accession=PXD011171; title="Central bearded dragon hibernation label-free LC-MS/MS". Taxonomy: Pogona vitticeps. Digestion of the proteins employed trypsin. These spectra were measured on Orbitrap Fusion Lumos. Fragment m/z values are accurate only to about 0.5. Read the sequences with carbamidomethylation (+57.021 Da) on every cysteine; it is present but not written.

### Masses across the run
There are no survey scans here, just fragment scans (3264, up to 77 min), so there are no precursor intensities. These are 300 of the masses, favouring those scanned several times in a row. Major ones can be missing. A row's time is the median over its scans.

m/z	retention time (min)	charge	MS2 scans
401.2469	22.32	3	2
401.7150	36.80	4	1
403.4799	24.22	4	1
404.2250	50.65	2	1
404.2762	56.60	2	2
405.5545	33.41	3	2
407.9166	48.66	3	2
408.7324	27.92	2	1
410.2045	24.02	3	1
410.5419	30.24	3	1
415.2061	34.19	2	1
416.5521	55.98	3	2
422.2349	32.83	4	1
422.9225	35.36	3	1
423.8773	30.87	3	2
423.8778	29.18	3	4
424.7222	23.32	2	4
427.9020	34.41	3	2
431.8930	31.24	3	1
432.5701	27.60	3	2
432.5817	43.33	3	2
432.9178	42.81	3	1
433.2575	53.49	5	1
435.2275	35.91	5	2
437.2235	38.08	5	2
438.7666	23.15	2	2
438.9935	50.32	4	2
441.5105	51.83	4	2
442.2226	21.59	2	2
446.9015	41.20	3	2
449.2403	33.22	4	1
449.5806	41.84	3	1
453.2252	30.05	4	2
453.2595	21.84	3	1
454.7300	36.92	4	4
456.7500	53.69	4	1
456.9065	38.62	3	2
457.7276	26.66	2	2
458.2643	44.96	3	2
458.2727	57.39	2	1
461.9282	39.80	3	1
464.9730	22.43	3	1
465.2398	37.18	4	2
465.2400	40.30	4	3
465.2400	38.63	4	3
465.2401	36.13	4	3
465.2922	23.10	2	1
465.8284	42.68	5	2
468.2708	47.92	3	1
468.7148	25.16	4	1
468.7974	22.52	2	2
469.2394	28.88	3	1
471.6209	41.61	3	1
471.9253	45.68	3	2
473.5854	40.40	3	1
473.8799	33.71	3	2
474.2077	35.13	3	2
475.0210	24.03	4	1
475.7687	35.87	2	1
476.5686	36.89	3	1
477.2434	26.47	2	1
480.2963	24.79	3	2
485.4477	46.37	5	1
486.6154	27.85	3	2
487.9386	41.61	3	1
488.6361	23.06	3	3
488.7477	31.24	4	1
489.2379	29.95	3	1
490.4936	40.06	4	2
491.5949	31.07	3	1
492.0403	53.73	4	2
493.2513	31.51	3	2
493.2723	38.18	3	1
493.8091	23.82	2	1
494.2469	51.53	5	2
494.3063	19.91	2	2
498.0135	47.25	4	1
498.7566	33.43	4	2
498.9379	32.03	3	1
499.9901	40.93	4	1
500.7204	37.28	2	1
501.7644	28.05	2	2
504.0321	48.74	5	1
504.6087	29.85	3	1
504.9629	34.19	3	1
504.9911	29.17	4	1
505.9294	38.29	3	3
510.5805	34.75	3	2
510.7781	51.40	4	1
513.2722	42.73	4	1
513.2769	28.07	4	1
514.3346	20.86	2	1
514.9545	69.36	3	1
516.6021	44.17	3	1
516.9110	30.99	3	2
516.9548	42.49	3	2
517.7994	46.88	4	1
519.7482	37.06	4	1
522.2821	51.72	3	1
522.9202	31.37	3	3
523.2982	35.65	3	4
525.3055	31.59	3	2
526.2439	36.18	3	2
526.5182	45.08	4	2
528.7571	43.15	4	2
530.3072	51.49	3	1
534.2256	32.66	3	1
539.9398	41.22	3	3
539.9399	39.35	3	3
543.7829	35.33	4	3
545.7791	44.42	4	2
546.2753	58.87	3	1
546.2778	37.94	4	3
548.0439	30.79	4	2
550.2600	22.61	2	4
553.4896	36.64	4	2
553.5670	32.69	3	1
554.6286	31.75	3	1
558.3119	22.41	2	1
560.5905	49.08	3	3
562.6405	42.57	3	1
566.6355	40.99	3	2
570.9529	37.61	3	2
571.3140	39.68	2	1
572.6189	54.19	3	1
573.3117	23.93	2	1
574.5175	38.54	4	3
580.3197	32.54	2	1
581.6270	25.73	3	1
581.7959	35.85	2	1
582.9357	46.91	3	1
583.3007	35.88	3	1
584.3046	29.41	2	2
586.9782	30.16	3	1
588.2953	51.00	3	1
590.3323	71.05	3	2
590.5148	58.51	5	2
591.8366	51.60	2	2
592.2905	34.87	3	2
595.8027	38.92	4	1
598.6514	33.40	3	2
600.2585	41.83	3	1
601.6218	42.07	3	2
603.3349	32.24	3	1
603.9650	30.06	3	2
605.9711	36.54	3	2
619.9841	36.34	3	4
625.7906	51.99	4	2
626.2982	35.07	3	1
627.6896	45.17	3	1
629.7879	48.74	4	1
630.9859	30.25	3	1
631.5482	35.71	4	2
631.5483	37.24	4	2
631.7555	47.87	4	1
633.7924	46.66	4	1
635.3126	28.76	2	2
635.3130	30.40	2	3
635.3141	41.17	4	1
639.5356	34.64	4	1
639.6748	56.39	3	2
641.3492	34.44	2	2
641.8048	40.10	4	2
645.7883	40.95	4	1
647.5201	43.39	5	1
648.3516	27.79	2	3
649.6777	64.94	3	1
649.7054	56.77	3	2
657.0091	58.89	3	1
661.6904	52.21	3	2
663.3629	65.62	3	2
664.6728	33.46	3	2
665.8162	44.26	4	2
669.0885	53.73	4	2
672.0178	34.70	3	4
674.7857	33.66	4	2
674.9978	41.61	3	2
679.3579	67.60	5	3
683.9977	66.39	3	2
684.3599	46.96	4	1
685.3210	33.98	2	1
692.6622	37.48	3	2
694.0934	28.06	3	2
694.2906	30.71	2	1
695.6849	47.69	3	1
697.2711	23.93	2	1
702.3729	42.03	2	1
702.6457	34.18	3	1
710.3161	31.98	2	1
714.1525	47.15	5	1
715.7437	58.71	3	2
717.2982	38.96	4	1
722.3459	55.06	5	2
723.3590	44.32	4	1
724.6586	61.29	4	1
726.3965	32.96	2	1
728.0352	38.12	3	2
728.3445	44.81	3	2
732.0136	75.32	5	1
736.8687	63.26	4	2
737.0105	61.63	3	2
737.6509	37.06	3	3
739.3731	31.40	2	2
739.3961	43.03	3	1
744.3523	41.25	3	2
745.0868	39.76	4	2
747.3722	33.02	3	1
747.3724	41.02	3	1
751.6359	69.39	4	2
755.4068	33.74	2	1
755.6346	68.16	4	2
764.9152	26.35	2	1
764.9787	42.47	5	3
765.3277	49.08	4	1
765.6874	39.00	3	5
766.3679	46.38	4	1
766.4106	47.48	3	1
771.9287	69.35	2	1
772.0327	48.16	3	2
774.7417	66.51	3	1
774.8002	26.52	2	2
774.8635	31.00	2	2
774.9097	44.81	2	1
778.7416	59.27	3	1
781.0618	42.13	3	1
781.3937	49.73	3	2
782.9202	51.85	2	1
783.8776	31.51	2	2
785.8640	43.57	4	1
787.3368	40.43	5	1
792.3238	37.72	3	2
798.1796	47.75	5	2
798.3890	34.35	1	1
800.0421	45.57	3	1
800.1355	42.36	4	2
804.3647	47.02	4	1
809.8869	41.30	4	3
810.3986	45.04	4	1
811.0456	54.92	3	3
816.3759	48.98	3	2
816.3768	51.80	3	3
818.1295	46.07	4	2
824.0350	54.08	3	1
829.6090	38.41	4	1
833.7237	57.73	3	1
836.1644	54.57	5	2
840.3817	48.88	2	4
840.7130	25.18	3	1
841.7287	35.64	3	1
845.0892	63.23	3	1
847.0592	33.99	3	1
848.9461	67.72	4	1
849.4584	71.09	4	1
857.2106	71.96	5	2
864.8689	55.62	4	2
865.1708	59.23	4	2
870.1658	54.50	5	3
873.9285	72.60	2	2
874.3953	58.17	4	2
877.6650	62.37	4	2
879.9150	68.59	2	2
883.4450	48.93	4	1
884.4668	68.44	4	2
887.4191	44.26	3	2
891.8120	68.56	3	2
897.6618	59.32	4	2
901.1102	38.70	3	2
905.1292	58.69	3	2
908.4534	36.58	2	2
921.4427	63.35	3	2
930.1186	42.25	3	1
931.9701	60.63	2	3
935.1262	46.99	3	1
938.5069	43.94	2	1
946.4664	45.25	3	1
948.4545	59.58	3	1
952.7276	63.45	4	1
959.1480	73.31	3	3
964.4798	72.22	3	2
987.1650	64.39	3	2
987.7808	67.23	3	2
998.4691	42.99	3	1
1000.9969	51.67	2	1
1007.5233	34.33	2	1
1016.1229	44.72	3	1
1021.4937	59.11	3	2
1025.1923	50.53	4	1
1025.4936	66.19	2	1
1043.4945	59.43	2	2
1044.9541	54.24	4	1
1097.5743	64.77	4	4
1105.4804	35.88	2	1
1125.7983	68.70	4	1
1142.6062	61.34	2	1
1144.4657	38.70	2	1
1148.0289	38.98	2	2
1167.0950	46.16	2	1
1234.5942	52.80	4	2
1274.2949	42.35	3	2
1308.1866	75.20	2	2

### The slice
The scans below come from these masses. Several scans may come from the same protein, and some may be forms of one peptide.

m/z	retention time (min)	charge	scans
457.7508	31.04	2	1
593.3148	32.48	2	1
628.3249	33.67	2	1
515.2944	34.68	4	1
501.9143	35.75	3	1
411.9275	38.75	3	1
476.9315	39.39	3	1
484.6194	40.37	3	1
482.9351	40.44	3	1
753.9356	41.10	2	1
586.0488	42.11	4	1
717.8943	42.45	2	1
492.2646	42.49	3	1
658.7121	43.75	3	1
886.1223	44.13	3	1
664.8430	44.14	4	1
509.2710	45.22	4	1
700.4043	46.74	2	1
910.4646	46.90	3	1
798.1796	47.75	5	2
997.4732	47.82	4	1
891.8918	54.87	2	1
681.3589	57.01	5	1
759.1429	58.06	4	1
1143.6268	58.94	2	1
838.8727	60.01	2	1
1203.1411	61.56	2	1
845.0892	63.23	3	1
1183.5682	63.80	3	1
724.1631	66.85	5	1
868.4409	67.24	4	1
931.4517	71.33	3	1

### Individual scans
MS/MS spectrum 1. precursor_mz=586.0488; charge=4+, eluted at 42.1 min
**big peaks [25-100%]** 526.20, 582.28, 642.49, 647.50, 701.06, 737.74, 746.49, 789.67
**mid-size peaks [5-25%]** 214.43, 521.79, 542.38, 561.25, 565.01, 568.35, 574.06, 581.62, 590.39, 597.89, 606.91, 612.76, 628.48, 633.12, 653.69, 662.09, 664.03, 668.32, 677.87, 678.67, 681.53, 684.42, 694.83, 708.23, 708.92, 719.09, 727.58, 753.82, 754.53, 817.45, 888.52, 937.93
Assignment: QLPQSQREEVEEAAVGESAKR
Probability correct: 90%
Protein: Sarcalumenin isoform X1 (SRL, A0ABM5F115)
Fragment matches:
y19+++	701.06
y6	647.50
b14-H2O++	789.67
y7	746.49
precursor-H2O++++	581.62
y8	817.45
y5	590.39
y9	888.52
y17++	937.93
b12++	727.58
y11++	574.06

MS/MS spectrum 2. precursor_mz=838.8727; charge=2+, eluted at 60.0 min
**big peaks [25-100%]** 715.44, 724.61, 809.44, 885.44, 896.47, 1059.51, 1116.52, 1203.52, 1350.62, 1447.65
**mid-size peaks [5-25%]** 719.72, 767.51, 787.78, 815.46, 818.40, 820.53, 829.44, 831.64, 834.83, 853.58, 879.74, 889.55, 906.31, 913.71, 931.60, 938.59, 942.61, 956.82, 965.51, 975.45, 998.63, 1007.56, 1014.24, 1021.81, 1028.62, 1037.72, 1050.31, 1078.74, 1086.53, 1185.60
Assignment: NDPFSGYSGAFNCLK
Probability correct: 99%
Protein: Serotransferrin (TF, A0A6J0T3Z2)
Fragment matches:
y11	1203.52
y13++	724.61
y8	896.47
y10	1116.52
y7	809.44
y12	1350.62
y9	1059.51
y13	1447.65
y13-H2O++	715.44

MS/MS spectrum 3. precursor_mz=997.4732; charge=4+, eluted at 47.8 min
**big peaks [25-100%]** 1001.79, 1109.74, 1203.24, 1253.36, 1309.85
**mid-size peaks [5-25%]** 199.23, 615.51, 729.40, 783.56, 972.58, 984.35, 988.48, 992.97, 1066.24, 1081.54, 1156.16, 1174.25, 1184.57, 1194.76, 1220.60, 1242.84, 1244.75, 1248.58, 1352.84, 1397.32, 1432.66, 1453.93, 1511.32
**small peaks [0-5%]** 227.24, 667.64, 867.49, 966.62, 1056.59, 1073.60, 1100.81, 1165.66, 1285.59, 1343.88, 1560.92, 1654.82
Assignment: IISAHGCKVDNSSLTGESEPQTRSPDFTNENPLETR
Probability correct: 99%
Protein: Sodium/potassium-transporting ATPase subunit alpha (ATP1A1, A0ABM5FQV5)
Fragment matches:
y22++	1253.36
y17++	1001.79
y19++	1109.74
y23++	1309.85
y20++	1174.25
y10	1220.60
y18++	1066.24
y26++	1453.93
y27++	1511.32
y34-H2O+++ or y34-NH3+++	1248.58
y31+++	1156.16
y5	615.51
y6	729.40
a2	199.23
y8	972.58
y12	1432.66
b10	1081.54
b9	966.62
y9-NH3	1056.59
b8	867.49
y9	1073.60
y28++	1560.92
b2	227.24

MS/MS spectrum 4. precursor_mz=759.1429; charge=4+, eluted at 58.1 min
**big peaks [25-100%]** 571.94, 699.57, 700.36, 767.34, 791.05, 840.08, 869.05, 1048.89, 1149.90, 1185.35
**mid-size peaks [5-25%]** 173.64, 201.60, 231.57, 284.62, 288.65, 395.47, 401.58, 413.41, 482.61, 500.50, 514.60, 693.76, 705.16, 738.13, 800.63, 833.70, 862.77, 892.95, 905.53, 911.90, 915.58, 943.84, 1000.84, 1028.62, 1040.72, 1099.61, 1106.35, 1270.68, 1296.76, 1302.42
Assignment: EATESFASDPITYRPVAVALDTKGPEIR
Probability correct: 99%
Protein: Pyruvate kinase (PKM, A0ABM5EXZ5)
Fragment matches:
y19++	1048.89
y6	699.57
y21++	1149.90
y22++	1185.35
y20++	1106.35
y20+++	738.13
y17++	943.84
y8	915.58
y25+++	911.90
y7	800.63
y10	1099.61
y9	1028.62
y16++	892.95
y24-H2O+++	862.77
b5-H2O	500.50
y24++	1302.42
y4	514.60
b4-H2O	413.41

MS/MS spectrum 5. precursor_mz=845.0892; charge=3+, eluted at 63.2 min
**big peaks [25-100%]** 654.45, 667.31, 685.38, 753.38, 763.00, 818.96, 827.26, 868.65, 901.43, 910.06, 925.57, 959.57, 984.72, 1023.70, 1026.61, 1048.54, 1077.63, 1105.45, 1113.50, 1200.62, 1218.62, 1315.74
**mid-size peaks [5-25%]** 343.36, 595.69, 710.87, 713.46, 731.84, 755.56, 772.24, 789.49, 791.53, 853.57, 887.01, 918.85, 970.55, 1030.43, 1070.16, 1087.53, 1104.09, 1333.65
Assignment: TFGHELSEFGLDSSTGDVPVVAIR
Probability correct: 99%
Protein: Protein disulfide-isomerase (PDIA3, A0A6J0TDZ9)
Fragment matches:
y6	654.45
y9	925.57
y10	1026.61
b10	1105.45
b8	901.43
b9	1048.54
b12++ or b6-H2O	667.31
y7	753.38
y11	1113.50
b6	685.38
y12 or b11-H2O	1200.62
b11	1218.62
y13	1315.74
y8	868.65
b12	1333.65
b13++	710.87
b10-H2O	1087.53
b9-H2O	1030.43
b6++	343.36
b7	772.24

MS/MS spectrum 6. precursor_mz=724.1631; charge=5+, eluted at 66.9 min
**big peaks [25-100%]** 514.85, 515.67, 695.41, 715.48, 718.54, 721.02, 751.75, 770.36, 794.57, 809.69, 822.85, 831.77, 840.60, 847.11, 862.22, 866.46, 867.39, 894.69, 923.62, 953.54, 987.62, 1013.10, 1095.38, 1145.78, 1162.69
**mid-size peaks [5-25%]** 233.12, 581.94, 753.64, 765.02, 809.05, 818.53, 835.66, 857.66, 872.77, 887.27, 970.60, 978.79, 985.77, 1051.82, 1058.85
Assignment: ACVIHGSDLKDMTSEQLDDILRFHTEIVFAR
Probability correct: 90%
Protein: Sodium/potassium-transporting ATPase subunit alpha (ATP1A1, A0ABM5FQV5)
Fragment matches:
y14++	866.46
y18++	1095.38
b15++	822.85
y19++	1145.78
b9	953.54
b21-H2O++	1162.69
y26+++	1013.10
y7	835.66
y17++	1051.82
b16++	887.27
y13++	809.05
b19++ or y27+++	1058.85
y7-NH3	818.53

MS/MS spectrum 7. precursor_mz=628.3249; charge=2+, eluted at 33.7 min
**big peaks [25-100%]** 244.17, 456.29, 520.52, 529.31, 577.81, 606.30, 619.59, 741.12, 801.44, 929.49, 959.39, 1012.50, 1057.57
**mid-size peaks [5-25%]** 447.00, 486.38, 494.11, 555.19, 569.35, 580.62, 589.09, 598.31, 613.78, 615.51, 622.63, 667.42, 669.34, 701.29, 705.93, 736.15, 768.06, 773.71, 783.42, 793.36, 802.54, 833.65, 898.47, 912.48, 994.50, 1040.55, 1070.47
Assignment: TPQQWEKNPK
Probability correct: 99%
Protein: BolA-like protein 1 (BOLA1, A0A6J0TZN9)
Fragment matches:
y9++	577.81
precursor-H2O++	619.59
y6	801.44
y7	929.49
y8++	529.31
y2	244.17
y8	1057.57
b8	1012.50
y8-NH3	1040.55
y4	486.38
y6-H2O	783.42
b8-H2O	994.50
y7-NH3	912.48
b7	898.47
y5-NH3	598.31
y6 13C	802.54

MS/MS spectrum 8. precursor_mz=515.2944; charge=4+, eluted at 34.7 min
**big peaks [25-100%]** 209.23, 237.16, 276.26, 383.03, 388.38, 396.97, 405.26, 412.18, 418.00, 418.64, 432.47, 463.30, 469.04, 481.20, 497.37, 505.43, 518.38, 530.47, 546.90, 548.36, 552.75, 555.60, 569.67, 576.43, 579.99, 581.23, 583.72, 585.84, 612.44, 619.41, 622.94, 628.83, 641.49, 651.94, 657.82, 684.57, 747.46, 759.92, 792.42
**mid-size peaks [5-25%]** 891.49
Assignment: unknown

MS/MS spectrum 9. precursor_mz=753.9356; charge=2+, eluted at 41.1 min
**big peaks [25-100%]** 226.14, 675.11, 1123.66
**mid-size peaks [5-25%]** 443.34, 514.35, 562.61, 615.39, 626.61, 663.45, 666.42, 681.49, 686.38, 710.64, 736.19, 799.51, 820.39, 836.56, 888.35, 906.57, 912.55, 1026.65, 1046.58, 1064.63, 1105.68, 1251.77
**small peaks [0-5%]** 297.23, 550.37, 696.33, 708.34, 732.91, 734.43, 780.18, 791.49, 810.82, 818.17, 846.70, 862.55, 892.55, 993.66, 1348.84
Assignment: SAPKPNILATAPQAK
Probability correct: 99%
Protein: Cytochrome b-c1 complex subunit 2, mitochondrial (UQCRC2, A0A6J0U360)
Fragment matches:
y11	1123.66
y13++	675.11
y4	443.34
y8	799.51
b11	1064.63
y7	686.38
y11++	562.61
y9	912.55
y6	615.39
y14++	710.64
y12	1251.77
y10	1026.65
y5	514.35
y12++	626.61
y11-H2O	1105.68
b11-H2O	1046.58
y13	1348.84
b9	892.55
b7	708.34
b10	993.66

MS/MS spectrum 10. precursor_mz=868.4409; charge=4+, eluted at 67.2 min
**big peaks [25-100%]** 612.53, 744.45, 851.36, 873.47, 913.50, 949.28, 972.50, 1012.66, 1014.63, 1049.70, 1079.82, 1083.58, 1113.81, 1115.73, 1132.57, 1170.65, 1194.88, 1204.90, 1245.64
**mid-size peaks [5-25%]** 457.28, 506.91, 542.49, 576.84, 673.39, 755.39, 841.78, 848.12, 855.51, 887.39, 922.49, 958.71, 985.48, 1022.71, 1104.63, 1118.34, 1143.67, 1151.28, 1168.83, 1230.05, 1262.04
Assignment: ANLEKAQSAVASAADEAAKAEAQICVEANEAIVK
Probability correct: 99%
Protein: ATP synthase F(1) complex subunit delta, mitochondrial (ATP5F1D, A0A6J0SS76)
Fragment matches:
b23++	1113.81
y10	1132.57
y8	873.47
y9	972.50
b9	913.50
y21++	1115.73
b10	1012.66
y20++	1079.82
b22++	1049.70
y11	1245.64
b12	1170.65
y7	744.45
y23++	1194.88
b11	1083.58
b23-H2O++	1104.63
y24++	1230.05
y22++	1151.28
b11++	542.49
b10++	506.91
y8-H2O	855.51
b7	755.39
y19++	1022.71
b9++	457.28
y6	673.39
y17++	922.49

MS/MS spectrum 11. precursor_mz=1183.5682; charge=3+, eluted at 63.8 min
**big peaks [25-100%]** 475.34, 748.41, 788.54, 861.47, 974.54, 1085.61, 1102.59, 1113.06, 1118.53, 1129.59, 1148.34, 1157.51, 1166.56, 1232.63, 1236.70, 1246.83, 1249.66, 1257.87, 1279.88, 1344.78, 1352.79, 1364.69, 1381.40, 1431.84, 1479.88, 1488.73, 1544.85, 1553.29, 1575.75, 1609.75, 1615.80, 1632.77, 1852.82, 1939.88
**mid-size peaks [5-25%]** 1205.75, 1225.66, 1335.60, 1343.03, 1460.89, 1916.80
Assignment: GTTAIENTGPNKPAWASGYGPNDFQLLCLNGER
Probability correct: 99%
Protein: Serotransferrin (TF, A0A6J0T3Z2)
Fragment matches:
y14	1632.77
y10	1249.66
y13	1575.75
y6	748.41
y7	861.47
y9	1102.59
y8	974.54
y25++	1381.40
y11	1364.69
b12-H2O	1166.56
y28++	1553.29
y27++	1488.73
y24++ or b14	1352.79
y17	1939.88
y29++ or b16	1609.75
b8 or y13++	788.54
y27-H2O++	1479.88
y10-NH3	1232.63
y26++	1431.84
y22++	1246.83
b25-NH3++	1279.88
b26++	1344.78
y4	475.34
y14-NH3	1615.80
y16	1852.82
b14-NH3 or b26-H2O++	1335.60
b19	1916.80

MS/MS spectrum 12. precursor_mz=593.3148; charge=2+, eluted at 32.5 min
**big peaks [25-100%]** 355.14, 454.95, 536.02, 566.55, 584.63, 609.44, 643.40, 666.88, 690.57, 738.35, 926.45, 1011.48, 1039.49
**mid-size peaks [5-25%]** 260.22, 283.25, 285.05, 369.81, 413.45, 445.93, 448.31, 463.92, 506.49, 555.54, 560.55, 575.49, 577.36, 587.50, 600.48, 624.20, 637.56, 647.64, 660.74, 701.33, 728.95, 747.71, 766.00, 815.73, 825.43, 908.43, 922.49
Assignment: DRSHIESTLK
Probability correct: 99%
Protein: Sarcalumenin isoform X1 (SRL, A0ABM5F115)
Fragment matches:
precursor-H2O++	584.63
y9++	536.02
b9	1039.49
y6	690.57
b8	926.45
b5	609.44
b6	738.35
b8++	463.92
b8-H2O	908.43
y4	448.31
b7	825.43
b7++	413.45
y5	577.36
y2	260.22
b6++	369.81

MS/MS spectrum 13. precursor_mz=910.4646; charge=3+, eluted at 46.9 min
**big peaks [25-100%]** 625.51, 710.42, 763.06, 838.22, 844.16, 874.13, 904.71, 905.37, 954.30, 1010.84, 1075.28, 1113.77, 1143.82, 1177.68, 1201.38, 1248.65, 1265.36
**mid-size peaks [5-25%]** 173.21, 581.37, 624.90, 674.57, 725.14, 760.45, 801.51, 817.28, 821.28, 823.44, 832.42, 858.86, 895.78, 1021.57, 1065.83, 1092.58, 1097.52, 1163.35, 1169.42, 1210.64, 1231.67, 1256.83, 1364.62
Assignment: SIQDHEICNLATVPTHGVVTRPER
Probability correct: 99%
Protein: Serotransferrin (TF, A0A6J0T3Z2)
Fragment matches:
y19++	1075.28
y18++	1010.84
y17++	954.30
y21++	1201.38
y20++	1143.82
y20+++	763.06
precursor-H2O+++	904.71
y22+++	844.16
y22++	1265.36
y16++	874.13
y11	1248.65
b6	710.42
y11++	624.90
y21+++	801.51
y11-NH3	1231.67
b7	823.44
y14++	760.45
y15++	817.28
b9	1097.52
y13++	725.14
a2	173.21
b10	1210.64
b5	581.37
y12++	674.57
b12-H2O	1364.62

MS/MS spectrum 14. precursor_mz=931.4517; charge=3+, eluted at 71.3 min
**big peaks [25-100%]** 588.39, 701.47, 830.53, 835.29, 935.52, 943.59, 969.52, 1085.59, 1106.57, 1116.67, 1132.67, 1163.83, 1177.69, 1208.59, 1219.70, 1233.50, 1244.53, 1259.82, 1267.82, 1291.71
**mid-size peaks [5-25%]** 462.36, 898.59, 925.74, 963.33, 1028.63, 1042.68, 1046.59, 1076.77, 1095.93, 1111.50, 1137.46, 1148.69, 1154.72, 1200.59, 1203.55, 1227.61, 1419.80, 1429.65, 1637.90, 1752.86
Assignment: EQPLDEEAKDAFQNAYLELGGLGER
Probability correct: 99%
Protein: Sodium/potassium-transporting ATPase subunit alpha (ATP1A1, A0ABM5FQV5)
Fragment matches:
y10	1106.57
y9	943.59
y8	830.53
y12	1291.71
y7	701.47
y11	1177.69
y6	588.39
y22++	1219.70
b11-H2O	1208.59
b15-H2O++ or b15-NH3++	835.29
y15	1637.90
y16	1752.86
b18++	1046.59
y13	1419.80

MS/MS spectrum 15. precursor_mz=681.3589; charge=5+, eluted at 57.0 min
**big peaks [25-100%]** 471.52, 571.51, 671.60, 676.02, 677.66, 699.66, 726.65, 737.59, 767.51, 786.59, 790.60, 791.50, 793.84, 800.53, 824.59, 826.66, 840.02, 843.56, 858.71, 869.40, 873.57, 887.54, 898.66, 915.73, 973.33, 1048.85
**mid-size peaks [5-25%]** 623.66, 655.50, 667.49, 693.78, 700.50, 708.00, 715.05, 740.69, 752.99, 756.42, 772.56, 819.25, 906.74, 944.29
Compared with scan 4, this peptide measures about 369.22 Da heavier. The peaks in common include scan 4's y6, y8 and y19++.
Assignment: NVREATESFASDPITYRPVAVALDTKGPEIR
Probability correct: 90%
Protein: Pyruvate kinase (PKM, A0ABM5EXZ5)
Fragment matches:
y6	699.66
y22+++	790.60
y8	915.73
y7 or b7	800.53
b8	887.54
y5	571.51
y19++	1048.85
y8-NH3	898.66
b6	671.60
y6 13C	700.50
a7	772.56
y18+++	667.49

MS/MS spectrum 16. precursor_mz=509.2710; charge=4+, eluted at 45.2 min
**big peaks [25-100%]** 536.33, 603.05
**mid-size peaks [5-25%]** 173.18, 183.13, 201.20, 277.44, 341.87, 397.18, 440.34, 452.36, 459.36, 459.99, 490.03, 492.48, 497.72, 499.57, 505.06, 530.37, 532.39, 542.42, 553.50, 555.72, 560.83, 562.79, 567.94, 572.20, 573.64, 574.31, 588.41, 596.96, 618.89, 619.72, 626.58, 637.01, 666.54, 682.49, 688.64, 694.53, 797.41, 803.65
Assignment: EVSLDDHKLSLDELHRK
Probability correct: 99%
Protein: Sodium/potassium-transporting ATPase subunit alpha (ATP1A1, A0ABM5FQV5)
Fragment matches:
y15+++	603.05
y13+++ or y4-NH3	536.33
y13++	803.65
precursor-H2O++++	505.06
a2	201.20
y9++	555.72
y11++	688.64
y11+++	459.36
y8++	499.57
y12+++	497.72
y3	440.34
y6	797.41
y4	553.50
y5++	341.87
y5	682.49
b10++	562.79
y4++	277.44

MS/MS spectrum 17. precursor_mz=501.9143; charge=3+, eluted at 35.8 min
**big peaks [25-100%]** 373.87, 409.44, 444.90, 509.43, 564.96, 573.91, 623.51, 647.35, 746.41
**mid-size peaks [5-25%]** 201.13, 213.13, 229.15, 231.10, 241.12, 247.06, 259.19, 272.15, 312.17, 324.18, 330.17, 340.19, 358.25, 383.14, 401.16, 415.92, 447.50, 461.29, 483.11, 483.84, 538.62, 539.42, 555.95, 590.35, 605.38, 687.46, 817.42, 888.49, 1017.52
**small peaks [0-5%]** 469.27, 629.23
Relative to scan 1, this peptide measures about 837.45 Da lighter. The peaks in common include that scan's y5, y6, y7, y8, y9 and y11++.
Assignment: EEVEEAAVGESAKR
Probability correct: 99%
Protein: Sarcalumenin isoform X1 (SRL, A0ABM5F115)
Fragment matches:
y6	647.35
y11++	573.91
y10++	509.43
y9++	444.90
y7	746.41
y12++	623.51
y7++	373.87
y8++	409.44
y8	817.42
b2	259.19
y9	888.49
y6++	324.18
b2-H2O	241.12
a2 or y4++	231.10
y4	461.29
b3-H2O or y10+++	340.19
y10	1017.52
y11+++	383.14
y5	590.35
b3	358.25
y12+++	415.92
a3	330.17
b6	687.46
b4-H2O	469.27
y6-H2O	629.23

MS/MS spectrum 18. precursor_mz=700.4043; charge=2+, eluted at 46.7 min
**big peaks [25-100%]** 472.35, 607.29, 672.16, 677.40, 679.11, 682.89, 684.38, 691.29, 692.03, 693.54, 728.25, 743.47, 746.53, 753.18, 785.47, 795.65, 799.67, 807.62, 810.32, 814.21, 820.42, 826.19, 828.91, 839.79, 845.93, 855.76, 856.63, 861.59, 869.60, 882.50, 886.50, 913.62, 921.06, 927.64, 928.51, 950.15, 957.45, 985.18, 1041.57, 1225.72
Assignment: GLTTQRAAEILAR
Probability correct: 99%
Protein: Sodium/potassium-transporting ATPase subunit alpha (ATP1A1, A0ABM5FQV5)
Fragment matches:
b9	928.51
b12	1225.72
y7	743.47
precursor-H2O++	691.29
y12++	672.16
b10	1041.57
y4	472.35
b7	728.25

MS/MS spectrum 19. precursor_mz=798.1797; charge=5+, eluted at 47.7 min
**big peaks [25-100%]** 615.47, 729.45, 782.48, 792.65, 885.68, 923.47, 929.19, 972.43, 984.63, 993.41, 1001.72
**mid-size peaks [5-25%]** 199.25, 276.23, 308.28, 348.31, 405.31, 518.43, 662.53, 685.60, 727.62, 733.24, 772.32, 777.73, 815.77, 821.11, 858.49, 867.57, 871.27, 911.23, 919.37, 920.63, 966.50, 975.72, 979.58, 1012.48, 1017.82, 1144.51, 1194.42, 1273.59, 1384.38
The same neutral mass as scan 3, in a different charge state and at about the same time. Recurring here: scan 3's b8, b9, y5, y6, y8 and y17++.
Assignment: IISAHGCKVDNSSLTGESEPQTRSPDFTNENPLETR
Probability correct: 90%
Protein: Sodium/potassium-transporting ATPase subunit alpha (ATP1A1, A0ABM5FQV5)
Fragment matches:
y5	615.47
y17++	1001.72
b19++	993.41
y6	729.45
b19-H2O++	984.63
b26+++	923.47
b17++	885.68
y8	972.43
b18++	929.19
b15++	792.65
y7	858.49
y5++	308.28
b16++	821.11
b13++	685.60
b26++	1384.38
y4	518.43
b9	966.50
y2	276.23
a2	199.25
b8	867.57
y3	405.31

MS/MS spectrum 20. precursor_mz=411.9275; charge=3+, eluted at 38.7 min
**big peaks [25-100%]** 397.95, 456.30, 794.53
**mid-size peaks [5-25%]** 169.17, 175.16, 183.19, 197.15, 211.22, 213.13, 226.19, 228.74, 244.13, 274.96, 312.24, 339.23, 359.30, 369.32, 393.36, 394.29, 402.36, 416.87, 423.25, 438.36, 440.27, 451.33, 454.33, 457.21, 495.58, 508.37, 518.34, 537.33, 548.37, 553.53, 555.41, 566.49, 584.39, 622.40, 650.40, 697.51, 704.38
Assignment: KDPVPLKPLAR
Probability correct: 99%
Protein: Receptor expression-enhancing protein (REEP4, A0ABM5EQ07)
Fragment matches:
y4	456.30
y7	794.53
y7++	397.95
y5	584.39
y4++	228.74
b4	440.27
b2	244.13
y1	175.16
y3	359.30
b6	650.40
y6	697.51
b2-H2O	226.19
b8++ or y4-H2O	438.36
y10++	553.53
b4-NH3	423.25
b5	537.33
y10+++	369.32
y4 13C	457.21

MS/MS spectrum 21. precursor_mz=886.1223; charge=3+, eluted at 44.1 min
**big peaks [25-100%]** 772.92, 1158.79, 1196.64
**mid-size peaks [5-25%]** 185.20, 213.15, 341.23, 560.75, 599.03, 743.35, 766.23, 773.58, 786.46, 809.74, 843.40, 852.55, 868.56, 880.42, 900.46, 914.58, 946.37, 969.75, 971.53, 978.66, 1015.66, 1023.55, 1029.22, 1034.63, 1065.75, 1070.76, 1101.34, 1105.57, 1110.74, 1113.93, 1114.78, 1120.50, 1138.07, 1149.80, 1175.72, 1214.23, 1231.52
Assignment: VIQPPACLGGSKHDPQAGGPAEKTGLA
Probability correct: 90%
Protein: BolA-like protein 1 (BOLA1, A0A6J0TZN9)
Fragment matches:
y24++	1158.79
y24+++	772.92
y13	1196.64
y25-H2O+++ or y25-NH3+++	809.74
y24-H2O++	1149.80
a2 or y2-H2O	185.20
y13++	599.03
y11	971.53
y10	900.46
y20++	946.37
y8	786.46
b3	341.23
b2	213.15

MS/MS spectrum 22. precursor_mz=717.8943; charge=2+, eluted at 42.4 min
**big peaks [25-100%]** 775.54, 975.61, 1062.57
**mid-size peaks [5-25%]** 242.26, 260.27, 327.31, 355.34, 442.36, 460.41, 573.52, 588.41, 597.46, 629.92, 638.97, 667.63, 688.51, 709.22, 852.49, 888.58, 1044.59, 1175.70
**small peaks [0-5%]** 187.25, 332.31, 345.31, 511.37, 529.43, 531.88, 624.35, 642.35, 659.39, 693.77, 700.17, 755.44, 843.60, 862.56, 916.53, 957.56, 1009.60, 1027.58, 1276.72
Assignment: TGTISSISDLQGKK
Probability correct: 99%
Protein: Serotransferrin (TF, A0A6J0T3Z2)
Fragment matches:
y10	1062.57
y9	975.61
y7	775.54
y8	888.58
y11	1175.70
b3	260.27
precursor-H2O++	709.22
b3-H2O	242.26
y5	573.52
y10-H2O	1044.59
y11++	588.41
b4-H2O	355.34
y6	688.51
y12-H2O++	629.92
y12++	638.97
y13++	667.63
y3	332.31
y10++	531.88
b9	862.56
a4	345.31
b7-H2O	642.35
b6-H2O	529.43
y12	1276.72

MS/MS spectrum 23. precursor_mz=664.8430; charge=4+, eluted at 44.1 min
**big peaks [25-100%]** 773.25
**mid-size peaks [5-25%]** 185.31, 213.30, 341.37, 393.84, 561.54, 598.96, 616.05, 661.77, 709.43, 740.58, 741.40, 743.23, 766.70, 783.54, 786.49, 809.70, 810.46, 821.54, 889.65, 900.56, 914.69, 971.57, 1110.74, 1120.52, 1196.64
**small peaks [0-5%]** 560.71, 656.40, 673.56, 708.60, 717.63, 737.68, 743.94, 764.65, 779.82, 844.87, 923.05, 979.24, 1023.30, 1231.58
Same neutral mass as scan 21, in a different charge state and at about the same time. The peaks in common include that scan's b2, b3, y8, y10, y11, y13 and y13++.
Assignment: VIQPPACLGGSKHDPQAGGPAEKTGLA
Probability correct: 90%
Protein: BolA-like protein 1 (BOLA1, A0A6J0TZN9)
Fragment matches:
y25-H2O+++	809.70
y23+++	740.58
y13++	598.96
a2	185.31
y13	1196.64
y19++	889.65
y10	900.56
y8++	393.84
y11	971.57
y8	786.49
b2	213.30
b3	341.37
y14++	656.40
b13++	673.56

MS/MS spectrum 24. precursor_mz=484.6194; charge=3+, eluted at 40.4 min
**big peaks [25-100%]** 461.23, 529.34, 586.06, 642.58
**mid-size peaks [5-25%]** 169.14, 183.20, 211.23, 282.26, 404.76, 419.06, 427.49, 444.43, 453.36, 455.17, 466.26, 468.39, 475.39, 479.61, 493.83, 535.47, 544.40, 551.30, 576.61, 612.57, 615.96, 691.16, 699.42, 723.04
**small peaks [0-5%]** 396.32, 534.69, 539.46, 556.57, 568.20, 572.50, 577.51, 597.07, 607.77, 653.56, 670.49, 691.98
Assignment: APIIAVTRNAQAAR
Probability correct: 99%
Protein: Pyruvate kinase (PKM, A0ABM5EXZ5)
Fragment matches:
y11++	586.06
y12++	642.58
y10++	529.34
y13+++	461.23
y13++	691.16
y9++	493.83
b2	169.14
b3	282.26
b5	466.26
y8++	444.43

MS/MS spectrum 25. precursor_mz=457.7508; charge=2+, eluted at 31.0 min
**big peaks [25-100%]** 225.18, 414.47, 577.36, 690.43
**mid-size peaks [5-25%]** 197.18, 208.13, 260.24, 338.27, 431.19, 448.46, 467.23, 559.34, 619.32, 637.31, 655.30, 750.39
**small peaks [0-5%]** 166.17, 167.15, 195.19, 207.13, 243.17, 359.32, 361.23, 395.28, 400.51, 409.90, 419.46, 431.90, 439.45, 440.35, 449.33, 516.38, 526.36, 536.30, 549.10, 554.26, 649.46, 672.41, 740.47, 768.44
Compared with scan 12, this peptide measures about 271.13 Da lighter. The peaks in common include that scan's y2, y5 and y6. Shifted by that mass: that scan's b5 to 338.27 (b3 here), b6 to 467.23 (b4 here), b7 to 554.26 (b5 here), b8 to 655.30 (b6 here), b9 to 768.44 (b7 here).
Assignment: SHIESTLK
Probability correct: 99%
Protein: Sarcalumenin isoform X1 (SRL, A0ABM5F115)
Fragment matches:
y6	690.43
b2	225.18
y7++	414.47
y5	577.36
b6-H2O	637.31
b3	338.27
b4	467.23
b2-NH3	208.13
a2	197.18
b6	655.30
b7-H2O	750.39
y4-NH3	431.19
y2	260.24
y5-H2O	559.34
b5	554.26
y6-H2O	672.41
b5-H2O	536.30
y3	361.23
b7	768.44
y2-NH3	243.17
a7	740.47
b2-H2O	207.13

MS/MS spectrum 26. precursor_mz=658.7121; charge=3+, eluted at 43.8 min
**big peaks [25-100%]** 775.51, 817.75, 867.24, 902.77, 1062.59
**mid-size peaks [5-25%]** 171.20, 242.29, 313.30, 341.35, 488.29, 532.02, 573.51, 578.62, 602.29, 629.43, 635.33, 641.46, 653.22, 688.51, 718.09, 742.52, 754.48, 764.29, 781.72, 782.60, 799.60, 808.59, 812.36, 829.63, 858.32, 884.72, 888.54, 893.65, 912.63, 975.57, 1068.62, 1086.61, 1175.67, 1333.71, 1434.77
Relative to scan 22, the neutral mass is about 539.34 Da heavier. Shared peaks include that scan's y5, y6, y7, y8, y9, y10, y10++ and y11. Shifted by that mass: that scan's b3 to 799.60 (b9 here).
Assignment: AVAVAKTGTISSISDLQGKK
Probability correct: 99%
Protein: Serotransferrin (TF, A0A6J0T3Z2)
Fragment matches:
y18++	902.77
y7	775.51
y16++	817.75
y10	1062.59
y17++	867.24
y9	975.57
b9-H2O or y15++	781.72
y18+++	602.29
b9	799.60
b2	171.20
y8	888.54
b3	242.29
y14	1434.77
y18-H2O++	893.65
y6	688.51
y14++	718.09
y10++	532.02
b12-H2O	1068.62
y5	573.51
y13	1333.71
y16-H2O++	808.59
b12	1086.61
b10	912.63
a4	313.30
b7	641.46
y9++	488.29
y17+++	578.62
y11	1175.67
b4	341.35

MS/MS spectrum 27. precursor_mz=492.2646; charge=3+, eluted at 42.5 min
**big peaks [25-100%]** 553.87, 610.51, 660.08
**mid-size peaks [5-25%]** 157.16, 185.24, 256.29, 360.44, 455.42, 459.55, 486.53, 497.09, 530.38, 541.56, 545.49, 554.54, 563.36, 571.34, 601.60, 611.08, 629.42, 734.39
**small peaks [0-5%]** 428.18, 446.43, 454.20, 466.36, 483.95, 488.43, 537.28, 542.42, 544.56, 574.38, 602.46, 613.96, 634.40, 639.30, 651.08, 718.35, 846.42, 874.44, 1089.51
Assignment: GVVINTGDRTVMGR
Probability correct: 99%
Protein: Sodium/potassium-transporting ATPase subunit alpha (ATP1A1, A0ABM5FQV5)
Fragment matches:
y12++	660.08
y11++	610.51
y10++	553.87
y11-H2O++	601.60
y9++	497.09
y6++	360.44
y5	563.36
precursor-H2O+++	486.53
b3	256.29
y8++	446.43
y10-NH3	1089.51
b5-NH3	466.36
y8-NH3	874.44

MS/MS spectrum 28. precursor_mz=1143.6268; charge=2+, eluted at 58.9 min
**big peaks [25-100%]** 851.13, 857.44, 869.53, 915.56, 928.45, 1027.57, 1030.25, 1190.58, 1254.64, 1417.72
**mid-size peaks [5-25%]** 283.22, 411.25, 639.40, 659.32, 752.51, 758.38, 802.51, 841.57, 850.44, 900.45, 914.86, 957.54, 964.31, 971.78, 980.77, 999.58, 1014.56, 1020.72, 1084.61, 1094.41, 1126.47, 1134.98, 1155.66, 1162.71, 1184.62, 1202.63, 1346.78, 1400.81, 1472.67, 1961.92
Assignment: VKPPEGYDVVAVYPNAKVELV
Probability correct: 99%
Protein: PDZ and LIM domain protein 4 (PDLIM4, A0A6J0UVZ5)
Fragment matches:
y19++	1030.25
b13	1417.72
b12	1254.64
y8	869.53
b16++	850.44
b10	1084.61
y14++ or b14++	758.38
b11	1155.66
y13	1400.81
y11	1202.63
y9-H2O	1014.56
y20++	1094.41
y18	1961.92
b16-H2O++	841.57
a9	957.54
y11-H2O	1184.62

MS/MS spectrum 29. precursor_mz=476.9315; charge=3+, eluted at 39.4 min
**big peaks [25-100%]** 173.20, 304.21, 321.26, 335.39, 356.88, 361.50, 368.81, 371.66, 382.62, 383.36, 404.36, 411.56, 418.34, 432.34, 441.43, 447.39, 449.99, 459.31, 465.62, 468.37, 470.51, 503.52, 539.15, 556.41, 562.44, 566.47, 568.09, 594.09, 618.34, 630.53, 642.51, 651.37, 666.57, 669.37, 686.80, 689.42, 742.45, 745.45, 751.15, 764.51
Assignment: PSRTNLAASIPSSK
Probability correct: 99%
Protein: Transmembrane protein 230 (TMEM230, A0A6J0SLD4)
Fragment matches:
y4	418.34
y3	321.26
y7	689.42
b5	556.41
y6	618.34
b6	669.37
b6++	335.39
b9++	449.99
y3-NH3	304.21
y13++	666.57

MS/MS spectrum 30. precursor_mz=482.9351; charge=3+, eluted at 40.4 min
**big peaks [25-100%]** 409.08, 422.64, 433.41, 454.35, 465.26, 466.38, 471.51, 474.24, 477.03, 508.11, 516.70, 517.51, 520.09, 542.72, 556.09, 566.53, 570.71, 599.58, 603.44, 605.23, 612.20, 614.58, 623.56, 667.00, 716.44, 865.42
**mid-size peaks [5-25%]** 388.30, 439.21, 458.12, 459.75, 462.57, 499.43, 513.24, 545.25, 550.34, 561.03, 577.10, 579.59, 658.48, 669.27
Assignment: GGSNVTSKLSQAVAK
Probability correct: 99%
Protein: Cytochrome b-c1 complex subunit 2, mitochondrial (UQCRC2, A0A6J0U360)
Fragment matches:
y5 or y10++	516.70
y7	716.44
y9++ or b10++	466.38
y12++	623.56
y6 or b7	603.44
y13++	667.00
precursor-H2O+++	477.03
b9++ or y8++	422.64
y5-NH3 or b6-NH3	499.43
y4	388.30

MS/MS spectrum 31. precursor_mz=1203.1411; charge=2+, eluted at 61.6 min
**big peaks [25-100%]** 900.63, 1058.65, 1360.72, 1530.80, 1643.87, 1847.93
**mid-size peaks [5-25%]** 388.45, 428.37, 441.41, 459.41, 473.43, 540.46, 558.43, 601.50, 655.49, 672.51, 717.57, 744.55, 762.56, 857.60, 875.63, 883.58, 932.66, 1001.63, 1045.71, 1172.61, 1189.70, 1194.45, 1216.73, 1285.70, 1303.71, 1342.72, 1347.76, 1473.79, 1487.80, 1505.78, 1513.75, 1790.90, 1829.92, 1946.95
Assignment: ASKTAVGFIGLGNMGTPMAQNLVK
Probability correct: 99%
Protein: 3-hydroxyisobutyrate dehydrogenase (HIBADH, A0A6J0SIQ6)
Fragment matches:
y15	1530.80
y18	1847.93
y8	900.63
y13	1360.72
y16	1643.87
y10	1058.65
b9	875.63
b16	1505.78
y11	1189.70
y19	1946.95
y14	1473.79
b6	558.43
precursor-H2O++	1194.45
y17	1790.90
b8	762.56
y6	672.51
y12	1303.71
b11	1045.71
y9	1001.63
b5	459.41
b16-H2O	1487.80
y6-NH3	655.49
b9-H2O	857.60
y15-NH3	1513.75
b6-H2O	540.46
b14	1347.76
y4	473.43
b5-H2O	441.41
y8-NH3	883.58
b8-H2O	744.55
y18-H2O	1829.92
y5	601.50
b13	1216.73
b10	932.66
b4	388.45
y12-H2O	1285.70
y13-H2O	1342.72
y11-NH3	1172.61

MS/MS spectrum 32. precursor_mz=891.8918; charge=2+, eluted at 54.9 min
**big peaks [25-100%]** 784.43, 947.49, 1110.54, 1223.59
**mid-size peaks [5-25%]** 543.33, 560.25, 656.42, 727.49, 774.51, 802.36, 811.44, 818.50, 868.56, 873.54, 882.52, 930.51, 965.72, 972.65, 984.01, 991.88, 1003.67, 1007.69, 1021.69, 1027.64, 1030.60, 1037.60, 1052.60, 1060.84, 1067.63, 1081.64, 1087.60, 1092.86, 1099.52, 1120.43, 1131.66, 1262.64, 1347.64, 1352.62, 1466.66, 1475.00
Assignment: DNSNEIYYGYNGAFR
Probability correct: 99%
Protein: Serotransferrin (TF, A0A6J0T3Z2)
Fragment matches:
y9	1110.54
y8	947.49
y10	1223.59
y7	784.43
b5	560.25
y11	1352.62
y12	1466.66
b7-H2O	818.50
y6	727.49
b5-NH3	543.33
b6-NH3	656.42
y8-NH3	930.51

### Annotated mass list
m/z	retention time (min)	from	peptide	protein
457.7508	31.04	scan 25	SHIESTLK	SRL
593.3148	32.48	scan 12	DRSHIESTLK	SRL
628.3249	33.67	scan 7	TPQQWEKNPK	BOLA1
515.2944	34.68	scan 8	unknown	-
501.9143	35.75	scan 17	EEVEEAAVGESAKR	SRL
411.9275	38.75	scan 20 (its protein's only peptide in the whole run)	KDPVPLKPLAR	REEP4 (rests on one peptide)
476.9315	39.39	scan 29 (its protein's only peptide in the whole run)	PSRTNLAASIPSSK	TMEM230 (rests on one peptide)
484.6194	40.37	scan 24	APIIAVTRNAQAAR	PKM
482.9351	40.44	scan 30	GGSNVTSKLSQAVAK	UQCRC2
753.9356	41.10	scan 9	SAPKPNILATAPQAK	UQCRC2
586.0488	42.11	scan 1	QLPQSQREEVEEAAVGESAKR	SRL
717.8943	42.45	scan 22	TGTISSISDLQGKK	Serotransferrin (A0A6J0T3Z2)
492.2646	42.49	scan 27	GVVINTGDRTVMGR	ATP1A1
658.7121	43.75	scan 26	AVAVAKTGTISSISDLQGKK	Serotransferrin (A0A6J0T3Z2)
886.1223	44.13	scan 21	VIQPPACLGGSKHDPQAGGPAEKTGLA	BOLA1
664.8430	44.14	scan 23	VIQPPACLGGSKHDPQAGGPAEKTGLA	BOLA1
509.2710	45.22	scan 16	EVSLDDHKLSLDELHRK	ATP1A1
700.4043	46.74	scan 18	GLTTQRAAEILAR	ATP1A1
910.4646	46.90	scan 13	SIQDHEICNLATVPTHGVVTRPER	Serotransferrin (A0A6J0T3Z2)
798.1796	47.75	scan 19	IISAHGCKVDNSSLTGESEPQTRSPDFTNENPLETR	ATP1A1
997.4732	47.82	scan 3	IISAHGCKVDNSSLTGESEPQTRSPDFTNENPLETR	ATP1A1
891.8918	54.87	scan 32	DNSNEIYYGYNGAFR	Serotransferrin (A0A6J0T3Z2)
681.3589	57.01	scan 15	NVREATESFASDPITYRPVAVALDTKGPEIR	PKM
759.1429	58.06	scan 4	EATESFASDPITYRPVAVALDTKGPEIR	PKM
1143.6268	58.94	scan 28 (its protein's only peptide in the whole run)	VKPPEGYDVVAVYPNAKVELV	PDLIM4 (rests on one peptide)
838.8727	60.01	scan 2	NDPFSGYSGAFNCLK	Serotransferrin (A0A6J0T3Z2)
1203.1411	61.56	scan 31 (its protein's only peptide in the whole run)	ASKTAVGFIGLGNMGTPMAQNLVK	HIBADH (rests on one peptide)
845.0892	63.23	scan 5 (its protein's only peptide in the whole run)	TFGHELSEFGLDSSTGDVPVVAIR	PDIA3 (rests on one peptide)
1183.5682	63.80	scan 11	GTTAIENTGPNKPAWASGYGPNDFQLLCLNGER	Serotransferrin (A0A6J0T3Z2)
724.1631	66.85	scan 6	ACVIHGSDLKDMTSEQLDDILRFHTEIVFAR	ATP1A1
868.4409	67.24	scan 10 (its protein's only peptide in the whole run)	ANLEKAQSAVASAADEAAKAEAQICVEANEAIVK	ATP5F1D (rests on one peptide)
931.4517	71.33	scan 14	EQPLDEEAKDAFQNAYLELGGLGER	ATP1A1

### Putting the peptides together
- Scans 1, 12, 17 and 25: 4 peptides of Sarcalumenin isoform X1 (SRL, A0ABM5F115). These scans cover residues 508-538 of its 981 residues.
- Scans 2, 11, 13, 22, 26 and 32: 6 peptides of Serotransferrin (TF, A0A6J0T3Z2). These scans cover residues 109-128, 199-213, 532-546, 559-591 and 593-616 of its 702 residues.
- Scans 3, 6, 14, 16, 18, 19 and 27: 6 peptides of Sodium/potassium-transporting ATPase subunit alpha (ATP1A1, A0ABM5FQV5). These scans cover residues 37-53, 61-73, 204-239, 255-268, 526-550 and 661-691 of its 1022 residues.
- Scans 4, 15 and 24: 3 peptides of Pyruvate kinase (PKM, A0ABM5EXZ5). These scans cover residues 128-158 and 486-499 of its 569 residues.
- Scans 7, 21 and 23: 2 peptides of BolA-like protein 1 (BOLA1, A0A6J0TZN9). These scans cover residues 114-150 of its 150 residues.
- Scans 9 and 30: 2 peptides of Cytochrome b-c1 complex subunit 2, mitochondrial (UQCRC2, A0A6J0U360). These scans cover residues 20-34 and 305-319 of its 457 residues.